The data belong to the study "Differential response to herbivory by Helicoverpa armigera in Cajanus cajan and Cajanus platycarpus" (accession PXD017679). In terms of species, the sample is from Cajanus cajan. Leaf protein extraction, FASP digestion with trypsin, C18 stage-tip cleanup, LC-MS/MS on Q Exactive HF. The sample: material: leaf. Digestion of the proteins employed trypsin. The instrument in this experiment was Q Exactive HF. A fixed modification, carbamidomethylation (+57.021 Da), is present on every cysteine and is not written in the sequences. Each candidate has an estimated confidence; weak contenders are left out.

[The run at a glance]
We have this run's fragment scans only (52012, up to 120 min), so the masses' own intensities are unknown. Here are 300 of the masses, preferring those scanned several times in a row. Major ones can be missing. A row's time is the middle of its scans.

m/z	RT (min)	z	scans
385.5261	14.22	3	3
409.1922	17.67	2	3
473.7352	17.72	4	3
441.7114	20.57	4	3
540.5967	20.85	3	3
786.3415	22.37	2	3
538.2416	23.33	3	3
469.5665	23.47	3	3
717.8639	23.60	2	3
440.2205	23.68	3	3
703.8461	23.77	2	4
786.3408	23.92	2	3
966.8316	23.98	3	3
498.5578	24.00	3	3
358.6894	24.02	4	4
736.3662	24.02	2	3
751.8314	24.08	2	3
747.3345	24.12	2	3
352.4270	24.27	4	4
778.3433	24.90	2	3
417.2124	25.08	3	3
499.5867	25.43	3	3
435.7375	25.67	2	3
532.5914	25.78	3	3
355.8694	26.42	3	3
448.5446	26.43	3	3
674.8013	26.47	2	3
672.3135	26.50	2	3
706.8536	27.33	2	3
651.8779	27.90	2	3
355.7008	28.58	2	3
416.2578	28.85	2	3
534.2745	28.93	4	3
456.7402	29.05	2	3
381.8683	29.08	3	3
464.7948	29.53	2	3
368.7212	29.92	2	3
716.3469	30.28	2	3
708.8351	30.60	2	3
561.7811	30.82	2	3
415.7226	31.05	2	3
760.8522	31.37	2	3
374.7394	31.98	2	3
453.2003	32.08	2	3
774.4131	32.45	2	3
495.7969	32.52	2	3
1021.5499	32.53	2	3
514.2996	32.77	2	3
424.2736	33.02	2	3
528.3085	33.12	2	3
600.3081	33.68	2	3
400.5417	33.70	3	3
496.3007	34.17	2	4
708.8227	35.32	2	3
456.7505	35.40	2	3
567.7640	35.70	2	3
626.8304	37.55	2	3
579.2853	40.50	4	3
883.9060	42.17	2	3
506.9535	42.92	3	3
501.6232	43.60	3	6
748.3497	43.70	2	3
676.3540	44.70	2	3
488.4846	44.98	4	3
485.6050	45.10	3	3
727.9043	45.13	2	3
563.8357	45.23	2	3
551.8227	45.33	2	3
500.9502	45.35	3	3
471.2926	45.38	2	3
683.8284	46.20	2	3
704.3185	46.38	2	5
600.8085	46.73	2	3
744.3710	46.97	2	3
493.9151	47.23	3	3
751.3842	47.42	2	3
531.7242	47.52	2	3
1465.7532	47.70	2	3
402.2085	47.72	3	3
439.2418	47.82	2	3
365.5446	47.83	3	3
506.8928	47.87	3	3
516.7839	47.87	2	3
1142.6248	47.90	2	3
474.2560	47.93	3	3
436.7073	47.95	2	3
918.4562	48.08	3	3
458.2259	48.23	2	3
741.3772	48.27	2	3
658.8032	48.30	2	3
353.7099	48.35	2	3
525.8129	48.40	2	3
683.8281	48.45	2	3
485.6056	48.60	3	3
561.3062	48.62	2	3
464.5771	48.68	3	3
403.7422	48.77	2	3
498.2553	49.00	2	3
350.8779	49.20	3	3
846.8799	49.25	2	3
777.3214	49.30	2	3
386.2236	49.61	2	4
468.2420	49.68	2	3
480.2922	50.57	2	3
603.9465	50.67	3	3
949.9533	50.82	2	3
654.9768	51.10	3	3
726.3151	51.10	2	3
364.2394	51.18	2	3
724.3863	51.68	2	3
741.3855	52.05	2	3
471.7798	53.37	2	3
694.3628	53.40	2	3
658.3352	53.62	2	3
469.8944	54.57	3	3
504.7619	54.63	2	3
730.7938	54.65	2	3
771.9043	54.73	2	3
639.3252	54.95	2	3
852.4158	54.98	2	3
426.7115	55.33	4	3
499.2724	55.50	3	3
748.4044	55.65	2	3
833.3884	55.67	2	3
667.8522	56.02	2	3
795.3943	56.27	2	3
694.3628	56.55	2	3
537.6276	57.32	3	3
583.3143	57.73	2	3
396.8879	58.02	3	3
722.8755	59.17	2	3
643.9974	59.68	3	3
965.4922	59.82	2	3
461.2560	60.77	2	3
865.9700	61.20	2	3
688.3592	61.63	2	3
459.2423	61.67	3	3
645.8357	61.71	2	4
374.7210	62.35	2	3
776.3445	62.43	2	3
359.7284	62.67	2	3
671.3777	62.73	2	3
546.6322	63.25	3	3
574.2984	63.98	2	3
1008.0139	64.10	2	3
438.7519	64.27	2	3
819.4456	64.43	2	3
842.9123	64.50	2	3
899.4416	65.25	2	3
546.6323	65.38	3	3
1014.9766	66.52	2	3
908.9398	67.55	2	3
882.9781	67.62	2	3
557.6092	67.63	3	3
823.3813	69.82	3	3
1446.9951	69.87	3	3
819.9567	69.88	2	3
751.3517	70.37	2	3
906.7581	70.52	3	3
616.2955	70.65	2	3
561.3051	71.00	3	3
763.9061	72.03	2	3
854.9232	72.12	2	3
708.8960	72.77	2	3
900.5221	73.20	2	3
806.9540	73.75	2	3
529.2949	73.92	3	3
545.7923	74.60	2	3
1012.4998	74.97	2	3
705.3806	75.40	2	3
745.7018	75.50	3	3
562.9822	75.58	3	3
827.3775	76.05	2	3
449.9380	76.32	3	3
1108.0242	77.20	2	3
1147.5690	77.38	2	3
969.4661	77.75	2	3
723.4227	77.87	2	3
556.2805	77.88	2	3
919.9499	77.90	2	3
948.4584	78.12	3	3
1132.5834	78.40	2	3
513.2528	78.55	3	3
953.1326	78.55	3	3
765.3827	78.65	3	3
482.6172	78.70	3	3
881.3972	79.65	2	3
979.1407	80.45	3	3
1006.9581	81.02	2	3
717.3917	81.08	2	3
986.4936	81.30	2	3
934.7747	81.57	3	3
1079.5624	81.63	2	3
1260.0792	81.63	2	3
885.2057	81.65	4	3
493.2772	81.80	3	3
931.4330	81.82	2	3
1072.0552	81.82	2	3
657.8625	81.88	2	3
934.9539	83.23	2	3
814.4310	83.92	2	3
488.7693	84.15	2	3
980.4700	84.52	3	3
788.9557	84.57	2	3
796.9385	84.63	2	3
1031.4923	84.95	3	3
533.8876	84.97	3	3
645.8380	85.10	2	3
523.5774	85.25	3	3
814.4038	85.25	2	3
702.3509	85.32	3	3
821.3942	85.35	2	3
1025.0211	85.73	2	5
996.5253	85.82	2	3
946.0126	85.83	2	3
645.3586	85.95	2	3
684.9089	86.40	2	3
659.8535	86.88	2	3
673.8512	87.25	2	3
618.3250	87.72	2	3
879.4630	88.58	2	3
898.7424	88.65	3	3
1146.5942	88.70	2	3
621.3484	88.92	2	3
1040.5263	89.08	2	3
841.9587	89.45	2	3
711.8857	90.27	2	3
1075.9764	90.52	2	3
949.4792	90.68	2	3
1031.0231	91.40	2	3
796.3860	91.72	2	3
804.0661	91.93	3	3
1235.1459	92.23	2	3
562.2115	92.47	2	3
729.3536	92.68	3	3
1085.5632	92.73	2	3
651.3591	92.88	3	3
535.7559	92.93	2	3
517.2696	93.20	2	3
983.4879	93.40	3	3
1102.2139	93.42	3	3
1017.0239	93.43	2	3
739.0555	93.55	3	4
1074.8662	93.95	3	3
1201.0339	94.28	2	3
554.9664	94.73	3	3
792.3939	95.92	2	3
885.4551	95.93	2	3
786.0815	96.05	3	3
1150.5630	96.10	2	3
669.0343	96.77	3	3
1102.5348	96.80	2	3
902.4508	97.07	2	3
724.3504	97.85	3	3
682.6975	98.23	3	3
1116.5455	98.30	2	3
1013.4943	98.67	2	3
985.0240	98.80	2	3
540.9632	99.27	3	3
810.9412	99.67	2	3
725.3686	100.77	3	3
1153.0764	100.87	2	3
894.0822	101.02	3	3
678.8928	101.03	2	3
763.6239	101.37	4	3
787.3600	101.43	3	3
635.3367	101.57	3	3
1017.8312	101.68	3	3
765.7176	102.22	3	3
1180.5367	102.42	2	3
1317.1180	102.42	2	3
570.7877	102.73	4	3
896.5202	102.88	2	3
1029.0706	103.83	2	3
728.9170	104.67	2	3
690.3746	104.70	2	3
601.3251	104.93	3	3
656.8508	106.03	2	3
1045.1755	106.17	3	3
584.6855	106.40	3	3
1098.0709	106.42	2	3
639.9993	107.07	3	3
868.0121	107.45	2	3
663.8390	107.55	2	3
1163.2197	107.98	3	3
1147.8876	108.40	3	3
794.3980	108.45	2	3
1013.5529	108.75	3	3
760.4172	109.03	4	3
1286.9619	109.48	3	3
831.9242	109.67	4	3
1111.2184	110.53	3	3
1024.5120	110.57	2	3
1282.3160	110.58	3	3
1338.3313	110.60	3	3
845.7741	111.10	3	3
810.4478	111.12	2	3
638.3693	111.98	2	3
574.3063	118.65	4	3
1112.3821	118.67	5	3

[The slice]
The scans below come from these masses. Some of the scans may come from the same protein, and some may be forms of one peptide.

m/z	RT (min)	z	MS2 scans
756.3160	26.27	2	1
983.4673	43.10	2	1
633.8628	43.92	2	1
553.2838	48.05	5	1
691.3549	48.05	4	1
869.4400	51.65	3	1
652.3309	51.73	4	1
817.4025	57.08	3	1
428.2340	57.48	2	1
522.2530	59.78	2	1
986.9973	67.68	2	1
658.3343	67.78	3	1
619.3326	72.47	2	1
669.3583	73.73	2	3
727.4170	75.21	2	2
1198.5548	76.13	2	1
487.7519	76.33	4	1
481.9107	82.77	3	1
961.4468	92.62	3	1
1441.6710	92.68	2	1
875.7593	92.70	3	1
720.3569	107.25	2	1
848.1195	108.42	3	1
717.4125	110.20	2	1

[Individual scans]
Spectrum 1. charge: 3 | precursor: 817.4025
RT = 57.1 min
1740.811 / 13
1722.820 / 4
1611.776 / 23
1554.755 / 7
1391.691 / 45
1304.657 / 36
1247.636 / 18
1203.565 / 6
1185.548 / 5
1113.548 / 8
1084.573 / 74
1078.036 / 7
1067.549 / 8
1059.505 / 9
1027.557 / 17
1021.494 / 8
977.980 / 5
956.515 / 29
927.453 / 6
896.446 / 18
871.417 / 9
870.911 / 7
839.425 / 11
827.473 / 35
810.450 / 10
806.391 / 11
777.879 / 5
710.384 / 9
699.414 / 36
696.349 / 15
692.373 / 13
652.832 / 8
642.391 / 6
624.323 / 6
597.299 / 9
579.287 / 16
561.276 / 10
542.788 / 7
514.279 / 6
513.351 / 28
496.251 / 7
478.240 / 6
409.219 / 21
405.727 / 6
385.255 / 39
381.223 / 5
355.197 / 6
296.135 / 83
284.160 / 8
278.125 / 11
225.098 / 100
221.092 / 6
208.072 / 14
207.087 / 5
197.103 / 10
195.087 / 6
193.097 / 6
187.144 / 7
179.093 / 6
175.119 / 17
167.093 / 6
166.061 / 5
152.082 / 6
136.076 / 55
Fragment assignments: y1 +R at 175.119; y3 +PL at 385.255; y4 +K at 513.351; y5 +E at 642.391; y6 +G at 699.414; y7 +Q at 827.473; y8 +E at 956.515; y9 +A at 1027.557; y9^2+ at 514.279; y10 +G at 1084.573; y10^2+ at 542.788; y11 +Y at 1247.636; y11^2+ at 624.323; y12 +G at 1304.657; y12^2+ at 652.832; y13 +S at 1391.691; y13^2+ at 696.349; y14 +Y at 1554.755; y14^2+ at 777.879; y15 +G at 1611.776; y15^2+ at 806.391; y16 +E at 1740.811; y16^2+ at 870.911; y17^2+ +I at 927.453; y18^2+ +T at 977.980; y19^2+ +S at 1021.494; y20^2+ +L at 1078.036; y21^2+ +A at 1113.548; b2 +SH at 225.098; b3 +A at 296.135; b4 +L at 409.219; b5 +S at 496.251; b6 +T at 597.299; b7 +I at 710.384; b8 +E at 839.425; b9 +G at 896.446; b10 +Y at 1059.505; b12 +SG at 1203.565; y7-NH3 at 810.450; y7-NH3^2+ at 405.727; y10-NH3 at 1067.549; y16-H2O at 1722.820; b2-H2O at 207.087; b3-H2O at 278.125; b5-H2O at 478.240; b6-H2O at 579.287; b7-H2O at 692.373; b12-H2O at 1185.548; a2 at 197.103; a4 at 381.223; GY-CO internal at 193.097; GY internal at 221.092; EKP internal at 355.197; imm. Y at 136.076; y16^2+ isotope at 871.417
Top hit: SHALSTIEGYSGYGAEQGEKPLR, confident, 99%

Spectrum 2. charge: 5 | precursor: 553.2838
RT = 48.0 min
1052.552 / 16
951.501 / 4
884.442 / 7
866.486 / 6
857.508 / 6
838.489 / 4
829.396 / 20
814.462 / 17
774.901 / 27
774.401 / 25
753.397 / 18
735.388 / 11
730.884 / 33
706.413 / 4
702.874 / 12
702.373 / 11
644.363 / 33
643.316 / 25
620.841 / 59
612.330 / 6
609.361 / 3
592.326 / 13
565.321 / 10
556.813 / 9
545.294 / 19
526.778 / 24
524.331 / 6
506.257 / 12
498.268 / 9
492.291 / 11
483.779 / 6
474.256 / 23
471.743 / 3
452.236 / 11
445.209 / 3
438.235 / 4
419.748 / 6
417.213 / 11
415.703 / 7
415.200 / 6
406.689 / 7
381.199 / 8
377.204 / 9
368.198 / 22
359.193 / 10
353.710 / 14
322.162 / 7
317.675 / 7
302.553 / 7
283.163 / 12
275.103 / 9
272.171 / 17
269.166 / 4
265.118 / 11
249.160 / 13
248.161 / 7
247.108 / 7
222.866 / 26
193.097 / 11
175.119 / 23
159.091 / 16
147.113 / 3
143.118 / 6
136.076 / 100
Fragment assignments: y1 +R at 175.119; y8^2+ at 492.291; y9^2+ +E at 556.813; y10^2+ +A at 592.326; y11^2+ +G at 620.841; y12^2+ +Y at 702.373; y13^2+ +G at 730.884; y14^2+ +S at 774.401; y16^2+ +GY at 884.442; b3 +RSH at 381.199; b4 +A at 452.236; b5 +L at 565.321; b5^2+ at 283.163; b7 +ST at 753.397; b7^2+ at 377.204; b8 +I at 866.486; b9^2+ +E at 498.268; b10 +G at 1052.552; b10^2+ at 526.778; y4-NH3 at 524.331; y7-NH3 at 838.489; y7-NH3^2+ at 419.748; y8-NH3^2+ at 483.779; y11-NH3^2+ at 612.330; b6-H2O^2+ at 317.675; b7-H2O at 735.388; b7-H2O^2+ at 368.198; b12-NH3^2+ at 643.316; imm. Y at 136.076; y12^2+ isotope at 702.874; y14^2+ isotope at 774.901
Top hit: RSHALSTIEGYSGYGAEQGEKPLRR, confident, 99%

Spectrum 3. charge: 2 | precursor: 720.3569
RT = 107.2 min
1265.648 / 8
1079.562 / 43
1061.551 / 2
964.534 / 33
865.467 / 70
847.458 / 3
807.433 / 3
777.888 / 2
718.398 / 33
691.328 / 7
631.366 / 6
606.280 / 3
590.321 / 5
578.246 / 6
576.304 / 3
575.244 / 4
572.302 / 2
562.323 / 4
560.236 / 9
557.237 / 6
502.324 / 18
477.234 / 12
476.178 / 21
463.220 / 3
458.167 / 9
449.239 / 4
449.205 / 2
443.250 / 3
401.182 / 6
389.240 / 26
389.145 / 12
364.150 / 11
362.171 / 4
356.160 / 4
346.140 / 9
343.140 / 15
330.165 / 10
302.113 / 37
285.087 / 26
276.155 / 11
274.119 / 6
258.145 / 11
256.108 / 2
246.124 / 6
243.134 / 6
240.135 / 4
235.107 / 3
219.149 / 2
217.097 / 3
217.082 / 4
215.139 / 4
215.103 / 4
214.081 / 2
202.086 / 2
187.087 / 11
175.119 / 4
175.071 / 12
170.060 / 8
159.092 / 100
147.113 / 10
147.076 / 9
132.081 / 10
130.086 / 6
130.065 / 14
Fragment assignments: y1 +K at 147.113; y2 +E at 276.155; y3 +L at 389.240; y4 +I at 502.324; y5 +E at 631.366; y6 +S at 718.398; y7 +F at 865.467; y8 +V at 964.534; y9 +D at 1079.562; y10 +W at 1265.648; b2 +SS at 175.071; b4 +WD at 476.178; b5 +V at 575.244; y1-NH3 at 130.086; y2-H2O at 258.145; y7-H2O at 847.458; y9-H2O at 1061.551; b3-H2O at 343.140; b4-H2O at 458.167; b5-H2O at 557.237; a2 at 147.076; DV internal at 215.103; EI-CO internal at 215.139; SE internal at 217.082; FS-H2O internal at 217.097; FS internal at 235.107; EI internal at 243.134; SW-CO internal at 246.124; SW-H2O internal at 256.108; SW internal at 274.119; WD internal at 302.113; SEI internal at 330.165; FSE-H2O internal at 346.140; DVF internal at 362.171; FSE internal at 364.150; SWD internal at 389.145; WDV internal at 401.182; SEIL internal at 443.250; DVFS internal at 449.205; VFSE internal at 463.220; FSEI internal at 477.234; imm. W at 159.092
Top hit: SSWDVFSEILEK, confident, 99%

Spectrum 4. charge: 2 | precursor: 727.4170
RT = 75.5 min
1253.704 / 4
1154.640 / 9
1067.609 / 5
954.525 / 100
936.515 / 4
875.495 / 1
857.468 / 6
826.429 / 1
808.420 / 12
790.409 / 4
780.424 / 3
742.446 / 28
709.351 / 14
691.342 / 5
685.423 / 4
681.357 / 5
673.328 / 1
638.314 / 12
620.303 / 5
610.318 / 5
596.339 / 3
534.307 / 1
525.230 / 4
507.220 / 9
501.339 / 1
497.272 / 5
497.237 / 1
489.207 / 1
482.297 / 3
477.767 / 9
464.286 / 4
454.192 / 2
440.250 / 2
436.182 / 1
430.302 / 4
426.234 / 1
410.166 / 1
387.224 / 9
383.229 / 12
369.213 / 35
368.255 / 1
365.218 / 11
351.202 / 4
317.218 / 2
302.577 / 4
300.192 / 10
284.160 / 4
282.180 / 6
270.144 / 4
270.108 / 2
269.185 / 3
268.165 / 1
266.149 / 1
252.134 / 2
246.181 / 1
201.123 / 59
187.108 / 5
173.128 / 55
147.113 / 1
Fragment assignments: nothing assigned
Top hit: unknown

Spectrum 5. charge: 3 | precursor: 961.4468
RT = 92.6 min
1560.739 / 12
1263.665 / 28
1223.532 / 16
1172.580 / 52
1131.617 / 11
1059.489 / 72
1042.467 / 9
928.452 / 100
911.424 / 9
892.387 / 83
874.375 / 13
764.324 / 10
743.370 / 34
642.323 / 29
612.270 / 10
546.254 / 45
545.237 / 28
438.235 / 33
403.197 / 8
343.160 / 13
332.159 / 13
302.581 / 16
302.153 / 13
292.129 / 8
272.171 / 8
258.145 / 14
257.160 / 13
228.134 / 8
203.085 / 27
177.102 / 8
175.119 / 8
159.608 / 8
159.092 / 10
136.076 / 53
Fragment assignments: y3 +YQK at 438.235; y5 +GF at 642.323; y6 +T at 743.370; y8 +GQ at 928.452; y9 +M at 1059.489; y10 +I at 1172.580; y14 at 1560.739; b2 +MA at 203.085; b3 +V at 302.153; b5 +QD at 545.237; b8 +PSY at 892.387; b11 +PAY at 1223.532; y2-H2O at 257.160; y2-NH3 at 258.145; y8-NH3 at 911.424; b8-H2O at 874.375; b10-H2O at 1042.467; VQ internal at 228.134; YQ internal at 292.129; YPA internal at 332.159; VQD internal at 343.160; PAYVD internal at 546.254; imm. Y at 136.076
Top hit: MAVQDPSYPAYVDSSVIMGQTGFYQK, probable, 90%

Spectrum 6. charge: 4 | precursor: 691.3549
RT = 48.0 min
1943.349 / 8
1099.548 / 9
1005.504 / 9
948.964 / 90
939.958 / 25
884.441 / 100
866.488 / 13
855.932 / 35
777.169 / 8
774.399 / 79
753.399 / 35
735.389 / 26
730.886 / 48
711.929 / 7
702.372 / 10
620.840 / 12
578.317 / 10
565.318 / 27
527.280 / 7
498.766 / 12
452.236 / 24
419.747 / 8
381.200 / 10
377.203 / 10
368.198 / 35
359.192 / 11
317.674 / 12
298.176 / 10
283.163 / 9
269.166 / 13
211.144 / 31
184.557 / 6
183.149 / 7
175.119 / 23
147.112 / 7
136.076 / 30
The same neutral mass as scan 2, at another charge and at about the same time. Shared peaks include scan 2's b7^2+, b8, y1, y11^2+, y12^2+, y13^2+, y14^2+ and y16^2+.
Fragment assignments: y1 +R at 175.119; y11^2+ at 620.840; y12^2+ +Y at 702.372; y13^2+ +G at 730.886; y14^2+ +S at 774.399; y15^2+ +Y at 855.932; y16^2+ +G at 884.441; y17^2+ +E at 948.964; y18^2+ +I at 1005.504; y20^2+ +ST at 1099.548; b3 +RSH at 381.200; b4 +A at 452.236; b5 +L at 565.318; b5^2+ at 283.163; b7 +ST at 753.399; b7^2+ at 377.203; b8 +I at 866.488; y7-NH3^2+ at 419.747; y17-H2O^2+ at 939.958; b6-H2O^2+ at 317.674; b7-H2O at 735.389; b7-H2O^2+ at 368.198; PL-CO internal at 183.149; PL internal at 211.144; imm. Y at 136.076
Top hit: RSHALSTIEGYSGYGAEQGEKPLRR, confident, 99%

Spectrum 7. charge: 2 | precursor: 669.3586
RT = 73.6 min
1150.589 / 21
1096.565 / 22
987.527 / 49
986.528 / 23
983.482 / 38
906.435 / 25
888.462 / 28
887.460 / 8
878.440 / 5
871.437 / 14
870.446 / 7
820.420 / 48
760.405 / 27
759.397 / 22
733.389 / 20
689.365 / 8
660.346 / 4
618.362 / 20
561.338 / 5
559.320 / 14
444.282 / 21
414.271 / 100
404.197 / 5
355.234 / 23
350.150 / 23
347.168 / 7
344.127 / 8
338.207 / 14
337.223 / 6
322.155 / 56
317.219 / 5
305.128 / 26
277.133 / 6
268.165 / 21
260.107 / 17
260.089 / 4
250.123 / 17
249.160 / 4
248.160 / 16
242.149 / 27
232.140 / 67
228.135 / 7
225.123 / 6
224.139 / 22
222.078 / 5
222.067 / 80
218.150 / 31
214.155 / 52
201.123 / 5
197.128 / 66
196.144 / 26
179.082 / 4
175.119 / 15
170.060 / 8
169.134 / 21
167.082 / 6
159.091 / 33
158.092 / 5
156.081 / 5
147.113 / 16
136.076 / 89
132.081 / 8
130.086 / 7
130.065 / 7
Fragment assignments: y1 +K at 147.113; y2 +A at 218.150; y3 +V at 317.219; y4 +P at 414.271; y5 +F at 561.338; y6 +G at 618.362; y7 +D at 733.389; y8 +S at 820.420; y9 +Y at 983.482; y10 +L at 1096.565; b2 +QL at 242.149; b3 +L at 355.234; y1-NH3 at 130.086; y2-NH3 at 201.123; b2-H2O at 224.139; b2-NH3 at 225.123; b3-H2O at 337.223; b3-NH3 at 338.207; b8-H2O at 906.435; a2 at 214.155; prec-H2O^2+ at 660.346; PV-CO internal at 169.134; PV internal at 197.128; SDG internal at 260.089; PVA internal at 268.165; imm. Y at 136.076
Top hit: QLLYSDGFPVAK, confident, 99%

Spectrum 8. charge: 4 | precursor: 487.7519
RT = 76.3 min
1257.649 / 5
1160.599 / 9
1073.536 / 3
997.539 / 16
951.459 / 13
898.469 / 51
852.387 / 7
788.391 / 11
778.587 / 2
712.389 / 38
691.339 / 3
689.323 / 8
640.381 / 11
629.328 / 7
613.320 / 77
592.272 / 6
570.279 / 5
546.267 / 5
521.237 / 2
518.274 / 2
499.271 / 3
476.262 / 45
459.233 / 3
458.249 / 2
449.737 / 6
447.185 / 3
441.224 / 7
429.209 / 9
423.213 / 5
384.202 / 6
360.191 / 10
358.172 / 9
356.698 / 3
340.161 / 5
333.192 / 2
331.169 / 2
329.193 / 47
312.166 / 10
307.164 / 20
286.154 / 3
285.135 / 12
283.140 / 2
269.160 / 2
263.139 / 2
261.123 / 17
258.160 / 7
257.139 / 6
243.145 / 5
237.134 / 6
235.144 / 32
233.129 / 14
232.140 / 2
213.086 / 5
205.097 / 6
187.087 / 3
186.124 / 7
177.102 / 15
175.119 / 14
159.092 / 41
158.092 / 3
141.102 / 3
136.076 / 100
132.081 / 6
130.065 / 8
Fragment assignments: y1 +R at 175.119; y2 +G at 232.140; y3 +P at 329.193; y4 +F at 476.262; y5 +H at 613.320; y5^2+ at 307.164; y6 +V at 712.389; y6^2+ at 356.698; y7 +W at 898.469; y7^2+ at 449.737; y8 +V at 997.539; y8^2+ at 499.271; y9 +Y at 1160.599; y10 +P at 1257.649; y10^2+ at 629.328; b2 +VY at 263.139; b7 at 691.339; b8 +P at 788.391; b9 +Y at 951.459; y1-NH3 at 158.092; y3-NH3 at 312.166; y4-H2O at 458.249; y4-NH3 at 459.233; y7-NH3^2+ at 441.224; a2 at 235.144; GK internal at 186.124; PY-CO internal at 233.129; VH internal at 237.134; GGK internal at 243.145; HF-CO internal at 257.139; VW-CO internal at 258.160; PY internal at 261.123; HF internal at 285.135; VW internal at 286.154; GGKD internal at 358.172; PYV internal at 360.191; VHF internal at 384.202; WVH internal at 423.213; DAPY internal at 447.185; PYVW internal at 546.267; WVHF internal at 570.279; imm. Y at 136.076; imm. W at 159.092
Top hit: VYGGKDAPYVWVHFPGR, confident, 99%

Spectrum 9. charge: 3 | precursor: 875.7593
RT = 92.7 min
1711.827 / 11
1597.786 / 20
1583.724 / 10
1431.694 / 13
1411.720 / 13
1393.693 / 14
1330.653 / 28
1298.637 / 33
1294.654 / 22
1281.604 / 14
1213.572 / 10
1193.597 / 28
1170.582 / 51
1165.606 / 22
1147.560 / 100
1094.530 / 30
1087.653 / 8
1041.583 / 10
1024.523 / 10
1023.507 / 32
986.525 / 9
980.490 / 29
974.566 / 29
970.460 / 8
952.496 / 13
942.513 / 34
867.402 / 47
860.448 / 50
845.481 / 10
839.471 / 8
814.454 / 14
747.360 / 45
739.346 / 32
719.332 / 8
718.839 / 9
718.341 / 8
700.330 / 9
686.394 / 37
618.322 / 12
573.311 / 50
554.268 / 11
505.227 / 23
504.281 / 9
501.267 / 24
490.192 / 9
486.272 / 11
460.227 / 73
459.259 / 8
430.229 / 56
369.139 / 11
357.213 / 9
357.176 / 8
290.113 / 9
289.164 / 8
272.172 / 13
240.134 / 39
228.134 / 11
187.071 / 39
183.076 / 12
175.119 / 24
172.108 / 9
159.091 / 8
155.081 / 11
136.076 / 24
Fragment assignments: y1 +R at 175.119; y5 at 618.322; y6 +E at 747.360; y7 +L at 860.448; y8 +Y at 1023.507; y9 +F at 1170.582; y10 +Q at 1298.637; y11 +L at 1411.720; y12 +W at 1597.786; y13 +N at 1711.827; y10-NH3 at 1281.604; y11-H2O at 1393.693; b2-NH3 at 183.076; b4-NH3 at 369.139; b10-H2O^2+ at 505.227; b13-H2O^2+ at 718.839; b13-NH3^2+ at 719.332; b14-H2O at 1583.724; a2 at 172.108; AGEV internal at 357.176; imm. Y at 136.076; imm. W at 159.091
Top hit: QAGEVSGFHNWLQFYLEEEKGR with an M+1 precursor, probable, 90%

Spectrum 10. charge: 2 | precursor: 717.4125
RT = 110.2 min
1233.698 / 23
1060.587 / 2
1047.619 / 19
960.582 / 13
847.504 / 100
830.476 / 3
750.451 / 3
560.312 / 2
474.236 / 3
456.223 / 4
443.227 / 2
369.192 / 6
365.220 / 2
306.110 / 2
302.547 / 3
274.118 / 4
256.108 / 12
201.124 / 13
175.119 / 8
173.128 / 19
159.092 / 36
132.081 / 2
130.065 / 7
Fragment assignments: y1 +R at 175.119; y6 at 750.451; y7 +P at 847.504; y8 +L at 960.582; y9 +S at 1047.619; y10 +W at 1233.698; b2 +TV at 201.124; b4 +WS at 474.236; y7-NH3 at 830.476; b3-H2O at 369.192; b4-H2O at 456.223; a2 at 173.128; WS-H2O internal at 256.108; WS internal at 274.118; PYSLV internal at 560.312; imm. W at 159.092
Top hit: TVWSLPYSLVLR, confident, 99%

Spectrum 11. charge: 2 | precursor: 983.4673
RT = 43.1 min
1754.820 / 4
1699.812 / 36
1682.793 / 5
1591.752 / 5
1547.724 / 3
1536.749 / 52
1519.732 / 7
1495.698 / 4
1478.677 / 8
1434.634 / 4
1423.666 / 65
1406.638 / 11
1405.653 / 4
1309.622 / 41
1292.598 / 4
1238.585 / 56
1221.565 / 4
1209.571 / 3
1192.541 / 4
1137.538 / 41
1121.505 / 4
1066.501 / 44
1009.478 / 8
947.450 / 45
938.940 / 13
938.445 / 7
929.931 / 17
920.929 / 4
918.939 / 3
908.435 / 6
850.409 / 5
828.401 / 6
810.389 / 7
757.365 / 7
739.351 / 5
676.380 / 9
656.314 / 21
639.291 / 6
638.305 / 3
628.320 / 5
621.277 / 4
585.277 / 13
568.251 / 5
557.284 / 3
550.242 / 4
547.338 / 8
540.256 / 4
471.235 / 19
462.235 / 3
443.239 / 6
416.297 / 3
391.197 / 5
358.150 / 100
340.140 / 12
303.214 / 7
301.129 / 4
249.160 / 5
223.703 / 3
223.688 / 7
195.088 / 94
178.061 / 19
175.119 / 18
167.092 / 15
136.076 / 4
Fragment assignments: nothing assigned
Top hit: not identified
A peptide near this m/z would explain some peaks: GHYLNATAGTCEEM[+15.9949]IKR, charge 2, m/z 983.96; its peaks: y1 at 175.119; b2 at 195.088; y2 at 303.214; b3 at 358.150; y3 at 416.297; b4 at 471.235; b5 at 585.277; b6 at 656.314; b7 at 757.365; b8 at 828.401

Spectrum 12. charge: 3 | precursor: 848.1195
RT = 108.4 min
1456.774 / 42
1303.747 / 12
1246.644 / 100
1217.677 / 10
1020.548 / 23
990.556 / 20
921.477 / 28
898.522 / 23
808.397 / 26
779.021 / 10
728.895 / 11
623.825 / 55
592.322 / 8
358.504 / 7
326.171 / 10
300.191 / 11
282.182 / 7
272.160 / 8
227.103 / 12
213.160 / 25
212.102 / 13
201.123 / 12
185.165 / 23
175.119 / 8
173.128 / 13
Fragment assignments: y1 +R at 175.119; y5 at 592.322; y7 +TD at 808.397; y8 +I at 921.477; y9 +V at 1020.548; y11 +PE at 1246.644; y11^2+ at 623.825; y13 +PI at 1456.774; y13^2+ at 728.895; b2 +VI at 213.160; b3 +S at 300.191; b3-H2O at 282.182; a2 at 185.165; IS-CO internal at 173.128; IS internal at 201.123; EP internal at 227.103; PEV internal at 326.171
Top hit: VISLGIGDTTEPIPEVITDAMSKR, probable, 90%

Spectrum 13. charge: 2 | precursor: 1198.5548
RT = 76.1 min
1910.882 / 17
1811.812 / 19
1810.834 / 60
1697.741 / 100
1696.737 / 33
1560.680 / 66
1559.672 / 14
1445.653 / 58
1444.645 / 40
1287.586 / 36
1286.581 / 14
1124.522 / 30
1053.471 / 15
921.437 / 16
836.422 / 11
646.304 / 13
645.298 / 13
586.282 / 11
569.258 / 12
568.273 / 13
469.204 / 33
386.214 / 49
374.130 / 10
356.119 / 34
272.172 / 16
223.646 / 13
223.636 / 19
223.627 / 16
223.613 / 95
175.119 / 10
Fragment assignments: y1 +R at 175.119; y2 +P at 272.172; y3 +N at 386.214; y6 +SGD at 645.298; y8 +YI at 921.437; y11 +YAM at 1286.581; y13 +SA at 1444.645; y14 +D at 1559.672; y15 +H at 1696.737; b4 at 374.130; b6 +IV at 586.282; b8 +IH at 836.422; b4-H2O at 356.119; b5-H2O at 469.204; b6-H2O at 568.273; b6-NH3 at 569.258; b20-H2O^2+ at 1053.471; y6 isotope at 646.304; y11 isotope at 1287.586; y13 isotope at 1445.653; y14 isotope at 1560.680; y15 isotope at 1697.741
Top hit: DNGSIVIHDSAYAMYISGDNPR with an M+1 precursor, confident, 99%

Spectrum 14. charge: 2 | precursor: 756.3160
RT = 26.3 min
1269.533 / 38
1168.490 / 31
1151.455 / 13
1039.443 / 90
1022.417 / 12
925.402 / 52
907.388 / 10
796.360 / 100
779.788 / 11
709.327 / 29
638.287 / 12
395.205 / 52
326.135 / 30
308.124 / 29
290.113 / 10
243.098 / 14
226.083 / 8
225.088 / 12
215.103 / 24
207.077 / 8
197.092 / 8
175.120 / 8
Fragment assignments: nothing assigned
Top hit: no reliable match

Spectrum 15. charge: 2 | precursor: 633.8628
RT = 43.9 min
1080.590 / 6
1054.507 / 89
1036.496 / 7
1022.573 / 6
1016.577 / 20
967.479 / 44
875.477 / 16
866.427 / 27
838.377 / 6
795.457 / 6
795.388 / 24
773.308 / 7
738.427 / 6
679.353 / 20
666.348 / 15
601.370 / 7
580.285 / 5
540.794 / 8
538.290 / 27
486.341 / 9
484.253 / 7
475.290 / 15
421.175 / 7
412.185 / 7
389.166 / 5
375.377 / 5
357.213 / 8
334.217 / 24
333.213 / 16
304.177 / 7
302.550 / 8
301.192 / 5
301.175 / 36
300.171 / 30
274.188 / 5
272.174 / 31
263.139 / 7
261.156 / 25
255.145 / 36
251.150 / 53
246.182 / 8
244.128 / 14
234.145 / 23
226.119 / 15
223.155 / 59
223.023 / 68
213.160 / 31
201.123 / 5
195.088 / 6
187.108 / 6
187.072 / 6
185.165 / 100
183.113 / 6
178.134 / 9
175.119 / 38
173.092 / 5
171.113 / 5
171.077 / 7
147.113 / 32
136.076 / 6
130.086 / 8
Fragment assignments: y1 +K at 147.113; y2 +N at 261.156; y4 +TI at 475.290; y10 at 1016.577; b2 +HL at 251.150; b6 at 580.285; b7 +V at 679.353; y1-NH3 at 130.086; y2-NH3 at 244.128; y3-NH3 at 357.213; b3-H2O at 304.177; b9-H2O at 875.477; a2 at 223.155
Top hit: HLANSGVLTINK, probable, 90%

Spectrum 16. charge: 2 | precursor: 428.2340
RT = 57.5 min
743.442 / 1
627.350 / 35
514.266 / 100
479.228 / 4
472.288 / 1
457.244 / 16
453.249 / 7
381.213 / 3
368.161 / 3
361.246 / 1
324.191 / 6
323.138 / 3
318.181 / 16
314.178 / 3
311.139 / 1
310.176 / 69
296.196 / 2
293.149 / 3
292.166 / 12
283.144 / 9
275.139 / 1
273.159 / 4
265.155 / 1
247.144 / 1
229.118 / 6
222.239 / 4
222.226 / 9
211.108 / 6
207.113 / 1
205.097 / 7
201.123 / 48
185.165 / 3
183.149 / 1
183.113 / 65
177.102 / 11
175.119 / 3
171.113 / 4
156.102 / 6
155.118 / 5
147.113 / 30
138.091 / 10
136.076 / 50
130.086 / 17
Fragment assignments: y1 +K at 147.113; y2 +Y at 310.176; y3 +F at 457.244; y4 +G at 514.266; y5 +I at 627.350; y5^2+ at 314.178; b2 +EV at 229.118; y1-NH3 at 130.086; y2-H2O at 292.166; y2-NH3 at 293.149; b2-H2O at 211.108; b3-H2O at 324.191; b4-H2O at 381.213; a2 at 201.123; IG internal at 171.113; GF-CO internal at 177.102; GF internal at 205.097; FY-CO internal at 283.144; FY internal at 311.139; IGF internal at 318.181; GFY internal at 368.161; imm. Y at 136.076
Top hit: EVIGFYK, confident, 99%

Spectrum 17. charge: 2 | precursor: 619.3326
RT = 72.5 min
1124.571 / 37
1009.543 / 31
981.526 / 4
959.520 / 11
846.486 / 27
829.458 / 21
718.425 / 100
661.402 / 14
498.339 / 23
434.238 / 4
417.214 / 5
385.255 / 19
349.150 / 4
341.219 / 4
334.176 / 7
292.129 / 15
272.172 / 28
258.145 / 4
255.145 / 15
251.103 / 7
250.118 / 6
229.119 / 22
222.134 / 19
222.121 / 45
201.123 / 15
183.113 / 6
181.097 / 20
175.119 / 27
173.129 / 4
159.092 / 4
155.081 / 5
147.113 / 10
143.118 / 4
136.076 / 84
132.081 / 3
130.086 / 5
Fragment assignments: y1 +R at 175.119; y2 +P at 272.172; y3 +L at 385.255; y4 +I at 498.339; y5 +Y at 661.402; y6 +G at 718.425; y7 +Q at 846.486; y8 +Y at 1009.543; y9 +D at 1124.571; b2 +ID at 229.119; y2-NH3 at 255.145; y7-NH3 at 829.458; a2 at 201.123; YQ internal at 292.129; GYI internal at 334.176; YQG internal at 349.150; imm. Y at 136.076
Top hit: IDYQGYILPR, confident, 99%

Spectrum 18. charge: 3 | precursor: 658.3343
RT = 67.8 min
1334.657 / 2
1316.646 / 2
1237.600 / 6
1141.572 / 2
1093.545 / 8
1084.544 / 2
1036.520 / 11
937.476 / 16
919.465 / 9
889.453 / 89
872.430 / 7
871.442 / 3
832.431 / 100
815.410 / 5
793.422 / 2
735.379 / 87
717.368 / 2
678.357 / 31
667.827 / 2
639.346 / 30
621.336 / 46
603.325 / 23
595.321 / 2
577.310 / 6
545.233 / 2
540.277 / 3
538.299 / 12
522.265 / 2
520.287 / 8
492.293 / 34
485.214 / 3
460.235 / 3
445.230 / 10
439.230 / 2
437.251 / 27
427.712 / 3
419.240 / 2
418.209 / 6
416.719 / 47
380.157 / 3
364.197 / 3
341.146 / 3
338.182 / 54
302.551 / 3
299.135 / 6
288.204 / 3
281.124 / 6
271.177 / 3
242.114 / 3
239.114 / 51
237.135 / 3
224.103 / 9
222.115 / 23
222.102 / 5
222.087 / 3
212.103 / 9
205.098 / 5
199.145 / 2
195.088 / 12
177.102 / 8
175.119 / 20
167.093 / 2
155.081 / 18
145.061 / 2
Fragment assignments: y1 +R at 175.119; y2 +I at 288.204; y4 +GF at 492.293; y5 +E at 621.336; y6 +G at 678.357; y7 +G at 735.379; y8 +P at 832.431; y8^2+ at 416.719; y9 +G at 889.453; y9^2+ at 445.230; y10 +F at 1036.520; y11 +G at 1093.545; y13 +GS at 1237.600; y14 +P at 1334.657; y14^2+ at 667.827; b2 +TH at 239.114; b3 +V at 338.182; b4 +V at 437.251; b5 +T at 538.299; b6 +T at 639.346; b8 +PG at 793.422; b10 +SG at 937.476; b11 +F at 1084.544; b12 +G at 1141.572; y2-NH3 at 271.177; y5-H2O at 603.325; y7-H2O at 717.368; y8-NH3 at 815.410; y9-H2O at 871.442; y9-NH3 at 872.430; y14-H2O at 1316.646; b4-H2O at 419.240; b5-H2O at 520.287; b10-H2O at 919.465; b10-H2O^2+ at 460.235; GS internal at 145.061; PG internal at 155.081; GF-CO internal at 177.102; VV internal at 199.145; GF internal at 205.098; GPG internal at 212.103; PGS-H2O internal at 224.103; HV internal at 237.135; PGS internal at 242.114; PGSG internal at 299.135; PGGE internal at 341.146; PGGEGF internal at 545.233
Top hit: THVVTTPGSGFGPGGEGFIR, confident, 99%

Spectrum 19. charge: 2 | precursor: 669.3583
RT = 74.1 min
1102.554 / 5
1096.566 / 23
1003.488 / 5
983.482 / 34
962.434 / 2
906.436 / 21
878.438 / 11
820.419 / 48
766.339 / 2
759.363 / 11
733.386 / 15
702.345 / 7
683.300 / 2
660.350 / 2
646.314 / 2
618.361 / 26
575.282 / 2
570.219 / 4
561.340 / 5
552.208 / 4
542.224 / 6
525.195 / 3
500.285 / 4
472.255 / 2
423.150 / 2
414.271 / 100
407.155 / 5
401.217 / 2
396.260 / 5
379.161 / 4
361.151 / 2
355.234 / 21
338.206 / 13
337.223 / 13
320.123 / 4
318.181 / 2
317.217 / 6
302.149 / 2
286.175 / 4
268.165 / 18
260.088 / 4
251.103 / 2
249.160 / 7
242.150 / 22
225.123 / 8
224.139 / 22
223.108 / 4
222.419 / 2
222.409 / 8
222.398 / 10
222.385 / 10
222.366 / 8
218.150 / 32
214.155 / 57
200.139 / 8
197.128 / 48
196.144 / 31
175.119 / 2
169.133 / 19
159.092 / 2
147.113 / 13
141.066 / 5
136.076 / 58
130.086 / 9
The same precursor as scan 7. The peaks in common include that scan's y3, y4, y5, y6, y7, y8, y9 and y10.
Fragment assignments: y1 +K at 147.113; y2 +A at 218.150; y3 +V at 317.217; y4 +P at 414.271; y5 +F at 561.340; y6 +G at 618.361; y7 +D at 733.386; y8 +S at 820.419; y9 +Y at 983.482; y10 +L at 1096.566; b2 +QL at 242.150; b3 +L at 355.234; y1-NH3 at 130.086; y2-H2O at 200.139; y4-H2O at 396.260; b2-H2O at 224.139; b2-NH3 at 225.123; b3-H2O at 337.223; b3-NH3 at 338.206; b4-H2O at 500.285; b6-H2O at 702.345; b7-H2O at 759.363; b8-H2O at 906.436; b9-H2O at 1003.488; b10-H2O at 1102.554; a2 at 214.155; prec-H2O^2+ at 660.350; PV-CO internal at 169.133; PV internal at 197.128; YS-CO internal at 223.108; YS internal at 251.103; SDG internal at 260.088; PVA internal at 268.165; GFP internal at 302.149; DGF internal at 320.123; GFPV internal at 401.217; SDGF internal at 407.155; YSDG internal at 423.150; imm. Y at 136.076
Top hit: QLLYSDGFPVAK, confident, 99%

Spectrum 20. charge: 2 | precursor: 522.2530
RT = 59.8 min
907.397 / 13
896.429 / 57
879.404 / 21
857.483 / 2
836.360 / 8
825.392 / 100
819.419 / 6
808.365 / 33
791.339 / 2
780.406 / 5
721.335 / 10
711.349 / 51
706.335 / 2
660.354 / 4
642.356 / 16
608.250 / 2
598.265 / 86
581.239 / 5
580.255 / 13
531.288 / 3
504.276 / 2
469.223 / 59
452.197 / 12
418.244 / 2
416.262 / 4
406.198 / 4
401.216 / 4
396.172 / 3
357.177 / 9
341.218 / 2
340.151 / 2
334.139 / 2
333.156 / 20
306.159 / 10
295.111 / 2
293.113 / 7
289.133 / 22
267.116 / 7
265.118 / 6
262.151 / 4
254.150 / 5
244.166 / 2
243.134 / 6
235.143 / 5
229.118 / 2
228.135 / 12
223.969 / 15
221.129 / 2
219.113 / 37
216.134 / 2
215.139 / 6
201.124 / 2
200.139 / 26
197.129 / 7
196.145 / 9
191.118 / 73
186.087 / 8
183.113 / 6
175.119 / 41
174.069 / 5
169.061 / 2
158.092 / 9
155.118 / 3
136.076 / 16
Fragment assignments: y1 +R at 175.119; y2 +M at 306.159; y3 +Y at 469.223; y4 +E at 598.265; y5 +I at 711.349; y6 +N at 825.392; y7 +A at 896.429; b2 +FA at 219.113; b3 +N at 333.156; y1-NH3 at 158.092; y2-NH3 at 289.133; y3-NH3 at 452.197; y4-H2O at 580.255; y4-NH3 at 581.239; y6-NH3 at 808.365; y7-NH3 at 879.404; a2 at 191.118; AN internal at 186.087; NI-CO internal at 200.139; IE-CO internal at 215.139; NI internal at 228.135; IE internal at 243.134; EY-CO internal at 265.118; YM-CO internal at 267.116; EY internal at 293.113; YM internal at 295.111; NIE internal at 357.177; IEY internal at 406.198; imm. Y at 136.076
Top hit: FANIEYMR, confident, 99%

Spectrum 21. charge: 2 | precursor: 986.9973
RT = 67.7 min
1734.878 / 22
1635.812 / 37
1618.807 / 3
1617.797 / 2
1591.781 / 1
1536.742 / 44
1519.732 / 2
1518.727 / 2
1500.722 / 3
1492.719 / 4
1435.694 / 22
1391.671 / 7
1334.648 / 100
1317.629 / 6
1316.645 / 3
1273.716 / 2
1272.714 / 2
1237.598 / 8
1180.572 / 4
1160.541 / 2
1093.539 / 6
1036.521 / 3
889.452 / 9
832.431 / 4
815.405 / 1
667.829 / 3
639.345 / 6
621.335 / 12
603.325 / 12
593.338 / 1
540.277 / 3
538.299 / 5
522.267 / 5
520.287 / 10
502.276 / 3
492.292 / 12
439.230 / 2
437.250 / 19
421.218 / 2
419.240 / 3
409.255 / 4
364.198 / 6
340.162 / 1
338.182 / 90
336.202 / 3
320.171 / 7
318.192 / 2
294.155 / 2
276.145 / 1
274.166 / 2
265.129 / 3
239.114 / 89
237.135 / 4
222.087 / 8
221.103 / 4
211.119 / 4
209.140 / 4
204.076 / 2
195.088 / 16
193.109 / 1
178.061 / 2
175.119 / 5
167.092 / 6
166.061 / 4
Same neutral mass as scan 18, at another charge and at about the same time. Shared peaks include that scan's y5, y8, y9, y10, y11, y13, y14 and y14^2+.
Fragment assignments: y1 +R at 175.119; y4 +GFI at 492.292; y5 +E at 621.335; y8 +PGG at 832.431; y9 +G at 889.452; y10 +F at 1036.521; y11 +G at 1093.539; y12 +S at 1180.572; y13 +G at 1237.598; y14 +P at 1334.648; y14^2+ at 667.829; y15 +T at 1435.694; y16 +T at 1536.742; y17 +V at 1635.812; y18 +V at 1734.878; b2 +TH at 239.114; b3 +V at 338.182; b4 +V at 437.250; b5 +T at 538.299; b6 +T at 639.345; y5-H2O at 603.325; y8-NH3 at 815.405; y14-H2O at 1316.645; y14-NH3 at 1317.629; y16-H2O at 1518.727; y17-H2O at 1617.797; b2-H2O at 221.103; b3-H2O at 320.171; b4-H2O at 419.240; b5-H2O at 520.287; a2 at 211.119; a4 at 409.255; HV-CO internal at 209.140; HV internal at 237.135; HVV internal at 336.202; y16-H2O isotope at 1519.732; y17-H2O isotope at 1618.807
Top hit: THVVTTPGSGFGPGGEGFIR, confident, 99%

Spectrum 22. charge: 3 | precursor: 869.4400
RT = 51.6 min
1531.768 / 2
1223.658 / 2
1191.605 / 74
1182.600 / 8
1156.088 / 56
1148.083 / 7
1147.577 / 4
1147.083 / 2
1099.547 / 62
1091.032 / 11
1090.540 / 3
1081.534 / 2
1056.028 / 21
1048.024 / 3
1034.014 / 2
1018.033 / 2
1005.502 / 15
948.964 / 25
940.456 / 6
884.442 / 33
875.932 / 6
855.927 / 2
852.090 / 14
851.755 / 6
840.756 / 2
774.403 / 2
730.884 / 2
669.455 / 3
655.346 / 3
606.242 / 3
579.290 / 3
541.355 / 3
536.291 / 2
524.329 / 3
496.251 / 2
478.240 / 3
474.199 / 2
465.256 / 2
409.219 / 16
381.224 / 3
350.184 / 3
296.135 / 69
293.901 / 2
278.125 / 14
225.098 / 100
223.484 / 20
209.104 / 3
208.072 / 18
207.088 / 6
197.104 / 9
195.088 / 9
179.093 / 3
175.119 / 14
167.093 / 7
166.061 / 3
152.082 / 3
Compared with scan 2, the neutral mass is about 156.08 Da lighter. Recurring here: scan 2's y1, y13^2+, y14^2+ and y16^2+.
Fragment assignments: y1 +R at 175.119; y4 +PLR at 541.355; y5 +K at 669.455; y13^2+ at 730.884; y14^2+ +S at 774.403; y15^2+ +Y at 855.927; y16^2+ +G at 884.442; y17^2+ +E at 948.964; y18^2+ +I at 1005.502; y19^2+ +T at 1056.028; y20^2+ +S at 1099.547; y21^2+ +L at 1156.088; y22^2+ +A at 1191.605; b2 +SH at 225.098; b3 +A at 296.135; b4 +L at 409.219; b5 +S at 496.251; y4-NH3 at 524.329; y11-NH3 at 1223.658; y16-NH3^2+ at 875.932; y17-NH3^2+ at 940.456; y20-H2O^2+ at 1090.540; y20-NH3^2+ at 1091.032; y21-H2O^2+ at 1147.083; y21-NH3^2+ at 1147.577; y22-H2O^2+ at 1182.600; b2-H2O at 207.088; b3-H2O at 278.125; b5-H2O at 478.240; b6-H2O at 579.290; a2 at 197.104; a4 at 381.224; HA internal at 209.104; y21-NH3^2+ isotope at 1148.083
Top hit: SHALSTIEGYSGYGAEQGEKPLRR, confident, 99%

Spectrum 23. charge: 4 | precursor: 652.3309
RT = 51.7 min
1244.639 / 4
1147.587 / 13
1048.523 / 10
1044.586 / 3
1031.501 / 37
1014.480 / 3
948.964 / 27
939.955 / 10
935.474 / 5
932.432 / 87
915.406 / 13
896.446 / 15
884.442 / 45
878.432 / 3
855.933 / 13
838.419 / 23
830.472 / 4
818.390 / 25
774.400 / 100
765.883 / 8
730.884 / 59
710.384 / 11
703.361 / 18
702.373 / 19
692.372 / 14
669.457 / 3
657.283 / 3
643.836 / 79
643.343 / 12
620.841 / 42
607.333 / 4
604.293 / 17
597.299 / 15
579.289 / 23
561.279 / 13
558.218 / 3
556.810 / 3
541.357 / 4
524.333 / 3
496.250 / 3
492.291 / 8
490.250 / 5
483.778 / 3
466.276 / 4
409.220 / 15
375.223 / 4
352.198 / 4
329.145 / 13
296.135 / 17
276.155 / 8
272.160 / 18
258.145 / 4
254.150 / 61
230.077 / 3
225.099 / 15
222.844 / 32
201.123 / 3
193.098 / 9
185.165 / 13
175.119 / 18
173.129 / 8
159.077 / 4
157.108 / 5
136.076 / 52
Same neutral mass as scan 22, in a different charge state and at about the same time. The peaks in common include scan 22's y1, y4, y5, y13^2+, y14^2+, y15^2+, y16^2+ and y17^2+.
Fragment assignments: y1 +R at 175.119; y4 +PLR at 541.357; y5 +K at 669.457; y8^2+ +QGE at 492.291; y9^2+ +E at 556.810; y11^2+ +GA at 620.841; y12^2+ +Y at 702.373; y13^2+ +G at 730.884; y14^2+ +S at 774.400; y15^2+ +Y at 855.933; y16^2+ +G at 884.442; y17^2+ +E at 948.964; b2 +SH at 225.099; b3 +A at 296.135; b4 +L at 409.220; b5 +S at 496.250; b6 +T at 597.299; b7 +I at 710.384; b9 +EG at 896.446; y1-H2O at 157.108; y4-NH3 at 524.333; y8-NH3^2+ at 483.778; y14-NH3^2+ at 765.883; y17-H2O^2+ at 939.955; b6-H2O at 579.289; b7-H2O at 692.372; b9-H2O at 878.432; LS-CO internal at 173.129; LS internal at 201.123; ALS-H2O internal at 254.150; EK internal at 258.145; ALS internal at 272.160; AEQ internal at 329.145; imm. Y at 136.076
Top hit: SHALSTIEGYSGYGAEQGEKPLRR, confident, 99%
Probable co-eluting peptide: RVGFFSSGPPPR, charge 2, m/z 652.35; its peaks: y4 at 466.276; b5 at 607.333; b8 at 838.419; b9 at 935.474; y10 at 1048.523; y11 at 1147.587

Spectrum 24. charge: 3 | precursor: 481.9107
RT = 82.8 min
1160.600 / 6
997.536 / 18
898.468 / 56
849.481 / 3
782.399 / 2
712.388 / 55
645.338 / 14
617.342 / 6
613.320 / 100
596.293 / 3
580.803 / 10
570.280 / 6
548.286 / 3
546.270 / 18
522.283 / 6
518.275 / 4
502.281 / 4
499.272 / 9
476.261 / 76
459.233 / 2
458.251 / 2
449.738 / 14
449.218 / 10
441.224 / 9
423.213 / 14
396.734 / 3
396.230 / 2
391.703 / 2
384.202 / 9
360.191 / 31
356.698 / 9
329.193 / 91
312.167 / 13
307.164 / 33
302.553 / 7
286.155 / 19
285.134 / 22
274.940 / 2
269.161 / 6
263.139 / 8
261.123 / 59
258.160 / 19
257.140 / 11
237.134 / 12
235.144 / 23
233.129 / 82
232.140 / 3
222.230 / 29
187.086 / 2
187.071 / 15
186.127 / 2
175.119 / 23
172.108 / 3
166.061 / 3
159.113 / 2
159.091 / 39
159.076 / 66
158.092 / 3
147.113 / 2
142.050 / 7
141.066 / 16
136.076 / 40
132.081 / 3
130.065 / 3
Relative to scan 8, this peptide measures about 504.27 Da lighter. Recurring here: that scan's y5^2+, y6, y6^2+, y7, y7^2+, y8, y8^2+ and y9. Moved by the same mass: scan 8's b7 to 187.071 (b2 here).
Fragment assignments: y1 +R at 175.119; y2 +G at 232.140; y3 +P at 329.193; y4 +F at 476.261; y5 +H at 613.320; y5^2+ at 307.164; y6 +V at 712.388; y6^2+ at 356.698; y7 +W at 898.468; y7^2+ at 449.738; y8 +V at 997.536; y8^2+ at 499.272; y9 +Y at 1160.600; y9^2+ at 580.803; b2 +DA at 187.071; y1-NH3 at 158.092; y3-NH3 at 312.167; y4-H2O at 458.251; y4-NH3 at 459.233; y5-NH3 at 596.293; y7-NH3^2+ at 441.224; a2 at 159.076; PY-CO internal at 233.129; YV-CO internal at 235.144; VH internal at 237.134; HF-CO internal at 257.140; VW-CO internal at 258.160; PY internal at 261.123; YV internal at 263.139; HF internal at 285.134; VW internal at 286.155; PYV internal at 360.191; VHF internal at 384.202; WVH internal at 423.213; YVW internal at 449.218; VWVH internal at 522.283; PYVW internal at 546.270; YVWV internal at 548.286; WVHF internal at 570.280; PYVWV internal at 645.338; PYVWVH internal at 782.399; imm. Y at 136.076; imm. W at 159.091
Top hit: DAPYVWVHFPGR, confident, 99%

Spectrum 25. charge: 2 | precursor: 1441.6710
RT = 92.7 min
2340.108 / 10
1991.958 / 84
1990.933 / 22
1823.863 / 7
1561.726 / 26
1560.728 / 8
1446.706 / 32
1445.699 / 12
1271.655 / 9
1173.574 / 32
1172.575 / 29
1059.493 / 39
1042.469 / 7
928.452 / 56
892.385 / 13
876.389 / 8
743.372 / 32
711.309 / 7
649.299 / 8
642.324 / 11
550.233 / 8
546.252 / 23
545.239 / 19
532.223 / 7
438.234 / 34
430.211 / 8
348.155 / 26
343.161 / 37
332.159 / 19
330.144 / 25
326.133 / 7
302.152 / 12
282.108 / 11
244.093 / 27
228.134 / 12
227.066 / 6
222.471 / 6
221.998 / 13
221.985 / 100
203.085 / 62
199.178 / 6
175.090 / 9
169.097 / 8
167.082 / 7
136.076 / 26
The same neutral mass as scan 5, in a different charge state and at about the same time. Recurring here: scan 5's b8, y3, y5, y6, y8, y9, y10 and y14.
Fragment assignments: y3 +YQK at 438.234; y5 +GF at 642.324; y6 +T at 743.372; y8 +GQ at 928.452; y9 +M at 1059.493; y10 +I at 1172.575; y11 +V at 1271.655; y13 +SS at 1445.699; y14 +D at 1560.728; b2 +MA at 203.085; b3 +V at 302.152; b4 +Q at 430.211; b5 +D at 545.239; b8 +PSY at 892.385; b17 at 1823.863; b7-H2O at 711.309; b10-H2O at 1042.469; a2 at 175.090; PA internal at 169.097; VQ internal at 228.134; QD internal at 244.093; PSY-H2O internal at 330.144; YPA internal at 332.159; VQD internal at 343.161; PSY internal at 348.155; PAYVD internal at 546.252; imm. Y at 136.076; y10 isotope at 1173.574
Top hit: MAVQDPSYPAYVDSSVIMGQTGFYQK, confident, 99%

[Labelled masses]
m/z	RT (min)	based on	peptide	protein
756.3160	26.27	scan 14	no label	-
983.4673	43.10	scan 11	no label	-
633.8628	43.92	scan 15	HLANSGVLTINK	D-alanine--D-alanine ligase (A0A151TX50)
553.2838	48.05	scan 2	RSHALSTIEGYSGYGAEQGEKPLRR	Aminotransferase class I/classII large domain-containing protein (A0A151SIA9)
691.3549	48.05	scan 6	RSHALSTIEGYSGYGAEQGEKPLRR	Aminotransferase class I/classII large domain-containing protein (A0A151SIA9)
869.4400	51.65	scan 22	SHALSTIEGYSGYGAEQGEKPLRR	Aminotransferase class I/classII large domain-containing protein (A0A151SIA9)
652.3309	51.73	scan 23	SHALSTIEGYSGYGAEQGEKPLRR	Aminotransferase class I/classII large domain-containing protein (A0A151SIA9)
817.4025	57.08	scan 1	SHALSTIEGYSGYGAEQGEKPLR	Aminotransferase class I/classII large domain-containing protein (A0A151SIA9)
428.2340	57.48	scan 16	EVIGFYK	Aminotransferase class I/classII large domain-containing protein (A0A151SIA9)
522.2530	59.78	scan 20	FANIEYMR	Aminotransferase class I/classII large domain-containing protein (A0A151SIA9)
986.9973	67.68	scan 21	THVVTTPGSGFGPGGEGFIR	Aminotransferase class I/classII large domain-containing protein (A0A151SIA9)
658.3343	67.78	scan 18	THVVTTPGSGFGPGGEGFIR	Aminotransferase class I/classII large domain-containing protein (A0A151SIA9)
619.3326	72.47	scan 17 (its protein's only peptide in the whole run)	IDYQGYILPR	Poly(U)-specific endoribonuclease-A (A0A151S9P8) (rests on one peptide)
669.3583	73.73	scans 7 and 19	QLLYSDGFPVAK	Aminotransferase class I/classII large domain-containing protein (A0A151SIA9)
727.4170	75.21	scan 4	no label	-
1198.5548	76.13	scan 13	DNGSIVIHDSAYAMYISGDNPR with an M+1 precursor	Aminotransferase class I/classII large domain-containing protein (A0A151SIA9)
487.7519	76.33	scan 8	VYGGKDAPYVWVHFPGR	Aminotransferase class I/classII large domain-containing protein (A0A151SIA9)
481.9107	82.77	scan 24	DAPYVWVHFPGR	Aminotransferase class I/classII large domain-containing protein (A0A151SIA9)
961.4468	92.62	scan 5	MAVQDPSYPAYVDSSVIMGQTGFYQK	Aminotransferase class I/classII large domain-containing protein (A0A151SIA9)
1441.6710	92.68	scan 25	MAVQDPSYPAYVDSSVIMGQTGFYQK	Aminotransferase class I/classII large domain-containing protein (A0A151SIA9)
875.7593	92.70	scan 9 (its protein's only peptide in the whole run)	QAGEVSGFHNWLQFYLEEEKGR with an M+1 precursor	Poly(U)-specific endoribonuclease-A (A0A151S9P8) (rests on one peptide)
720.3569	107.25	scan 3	SSWDVFSEILEK	Aminotransferase class I/classII large domain-containing protein (A0A151SIA9)
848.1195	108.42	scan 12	VISLGIGDTTEPIPEVITDAMSKR	Aminotransferase class I/classII large domain-containing protein (A0A151SIA9)
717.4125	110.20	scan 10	TVWSLPYSLVLR	D-alanine--D-alanine ligase (A0A151TX50)

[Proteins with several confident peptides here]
- Scans 1, 2, 3, 5, 6, 7, 8, 12, 13, 16, 18, 19, 20, 21, 22, 23, 24 and 25: 13 peptides of Aminotransferase class I/classII large domain-containing protein (KK1_000696, A0A151SIA9). These scans cover residues 102-149, 189-214, 219-226, 273-294, 331-342, 377-383 and 400-448 of its 470 residues.
- Scans 9 and 17: 2 peptides of Poly(U)-specific endoribonuclease-A (KK1_026629, A0A151S9P8). These scans cover residues 268-299 of its 381 residues.
- Scans 10 and 15: 2 peptides of D-alanine--D-alanine ligase (KK1_010929, A0A151TX50). These scans cover residues 596-607 and 727-738 of its 994 residues.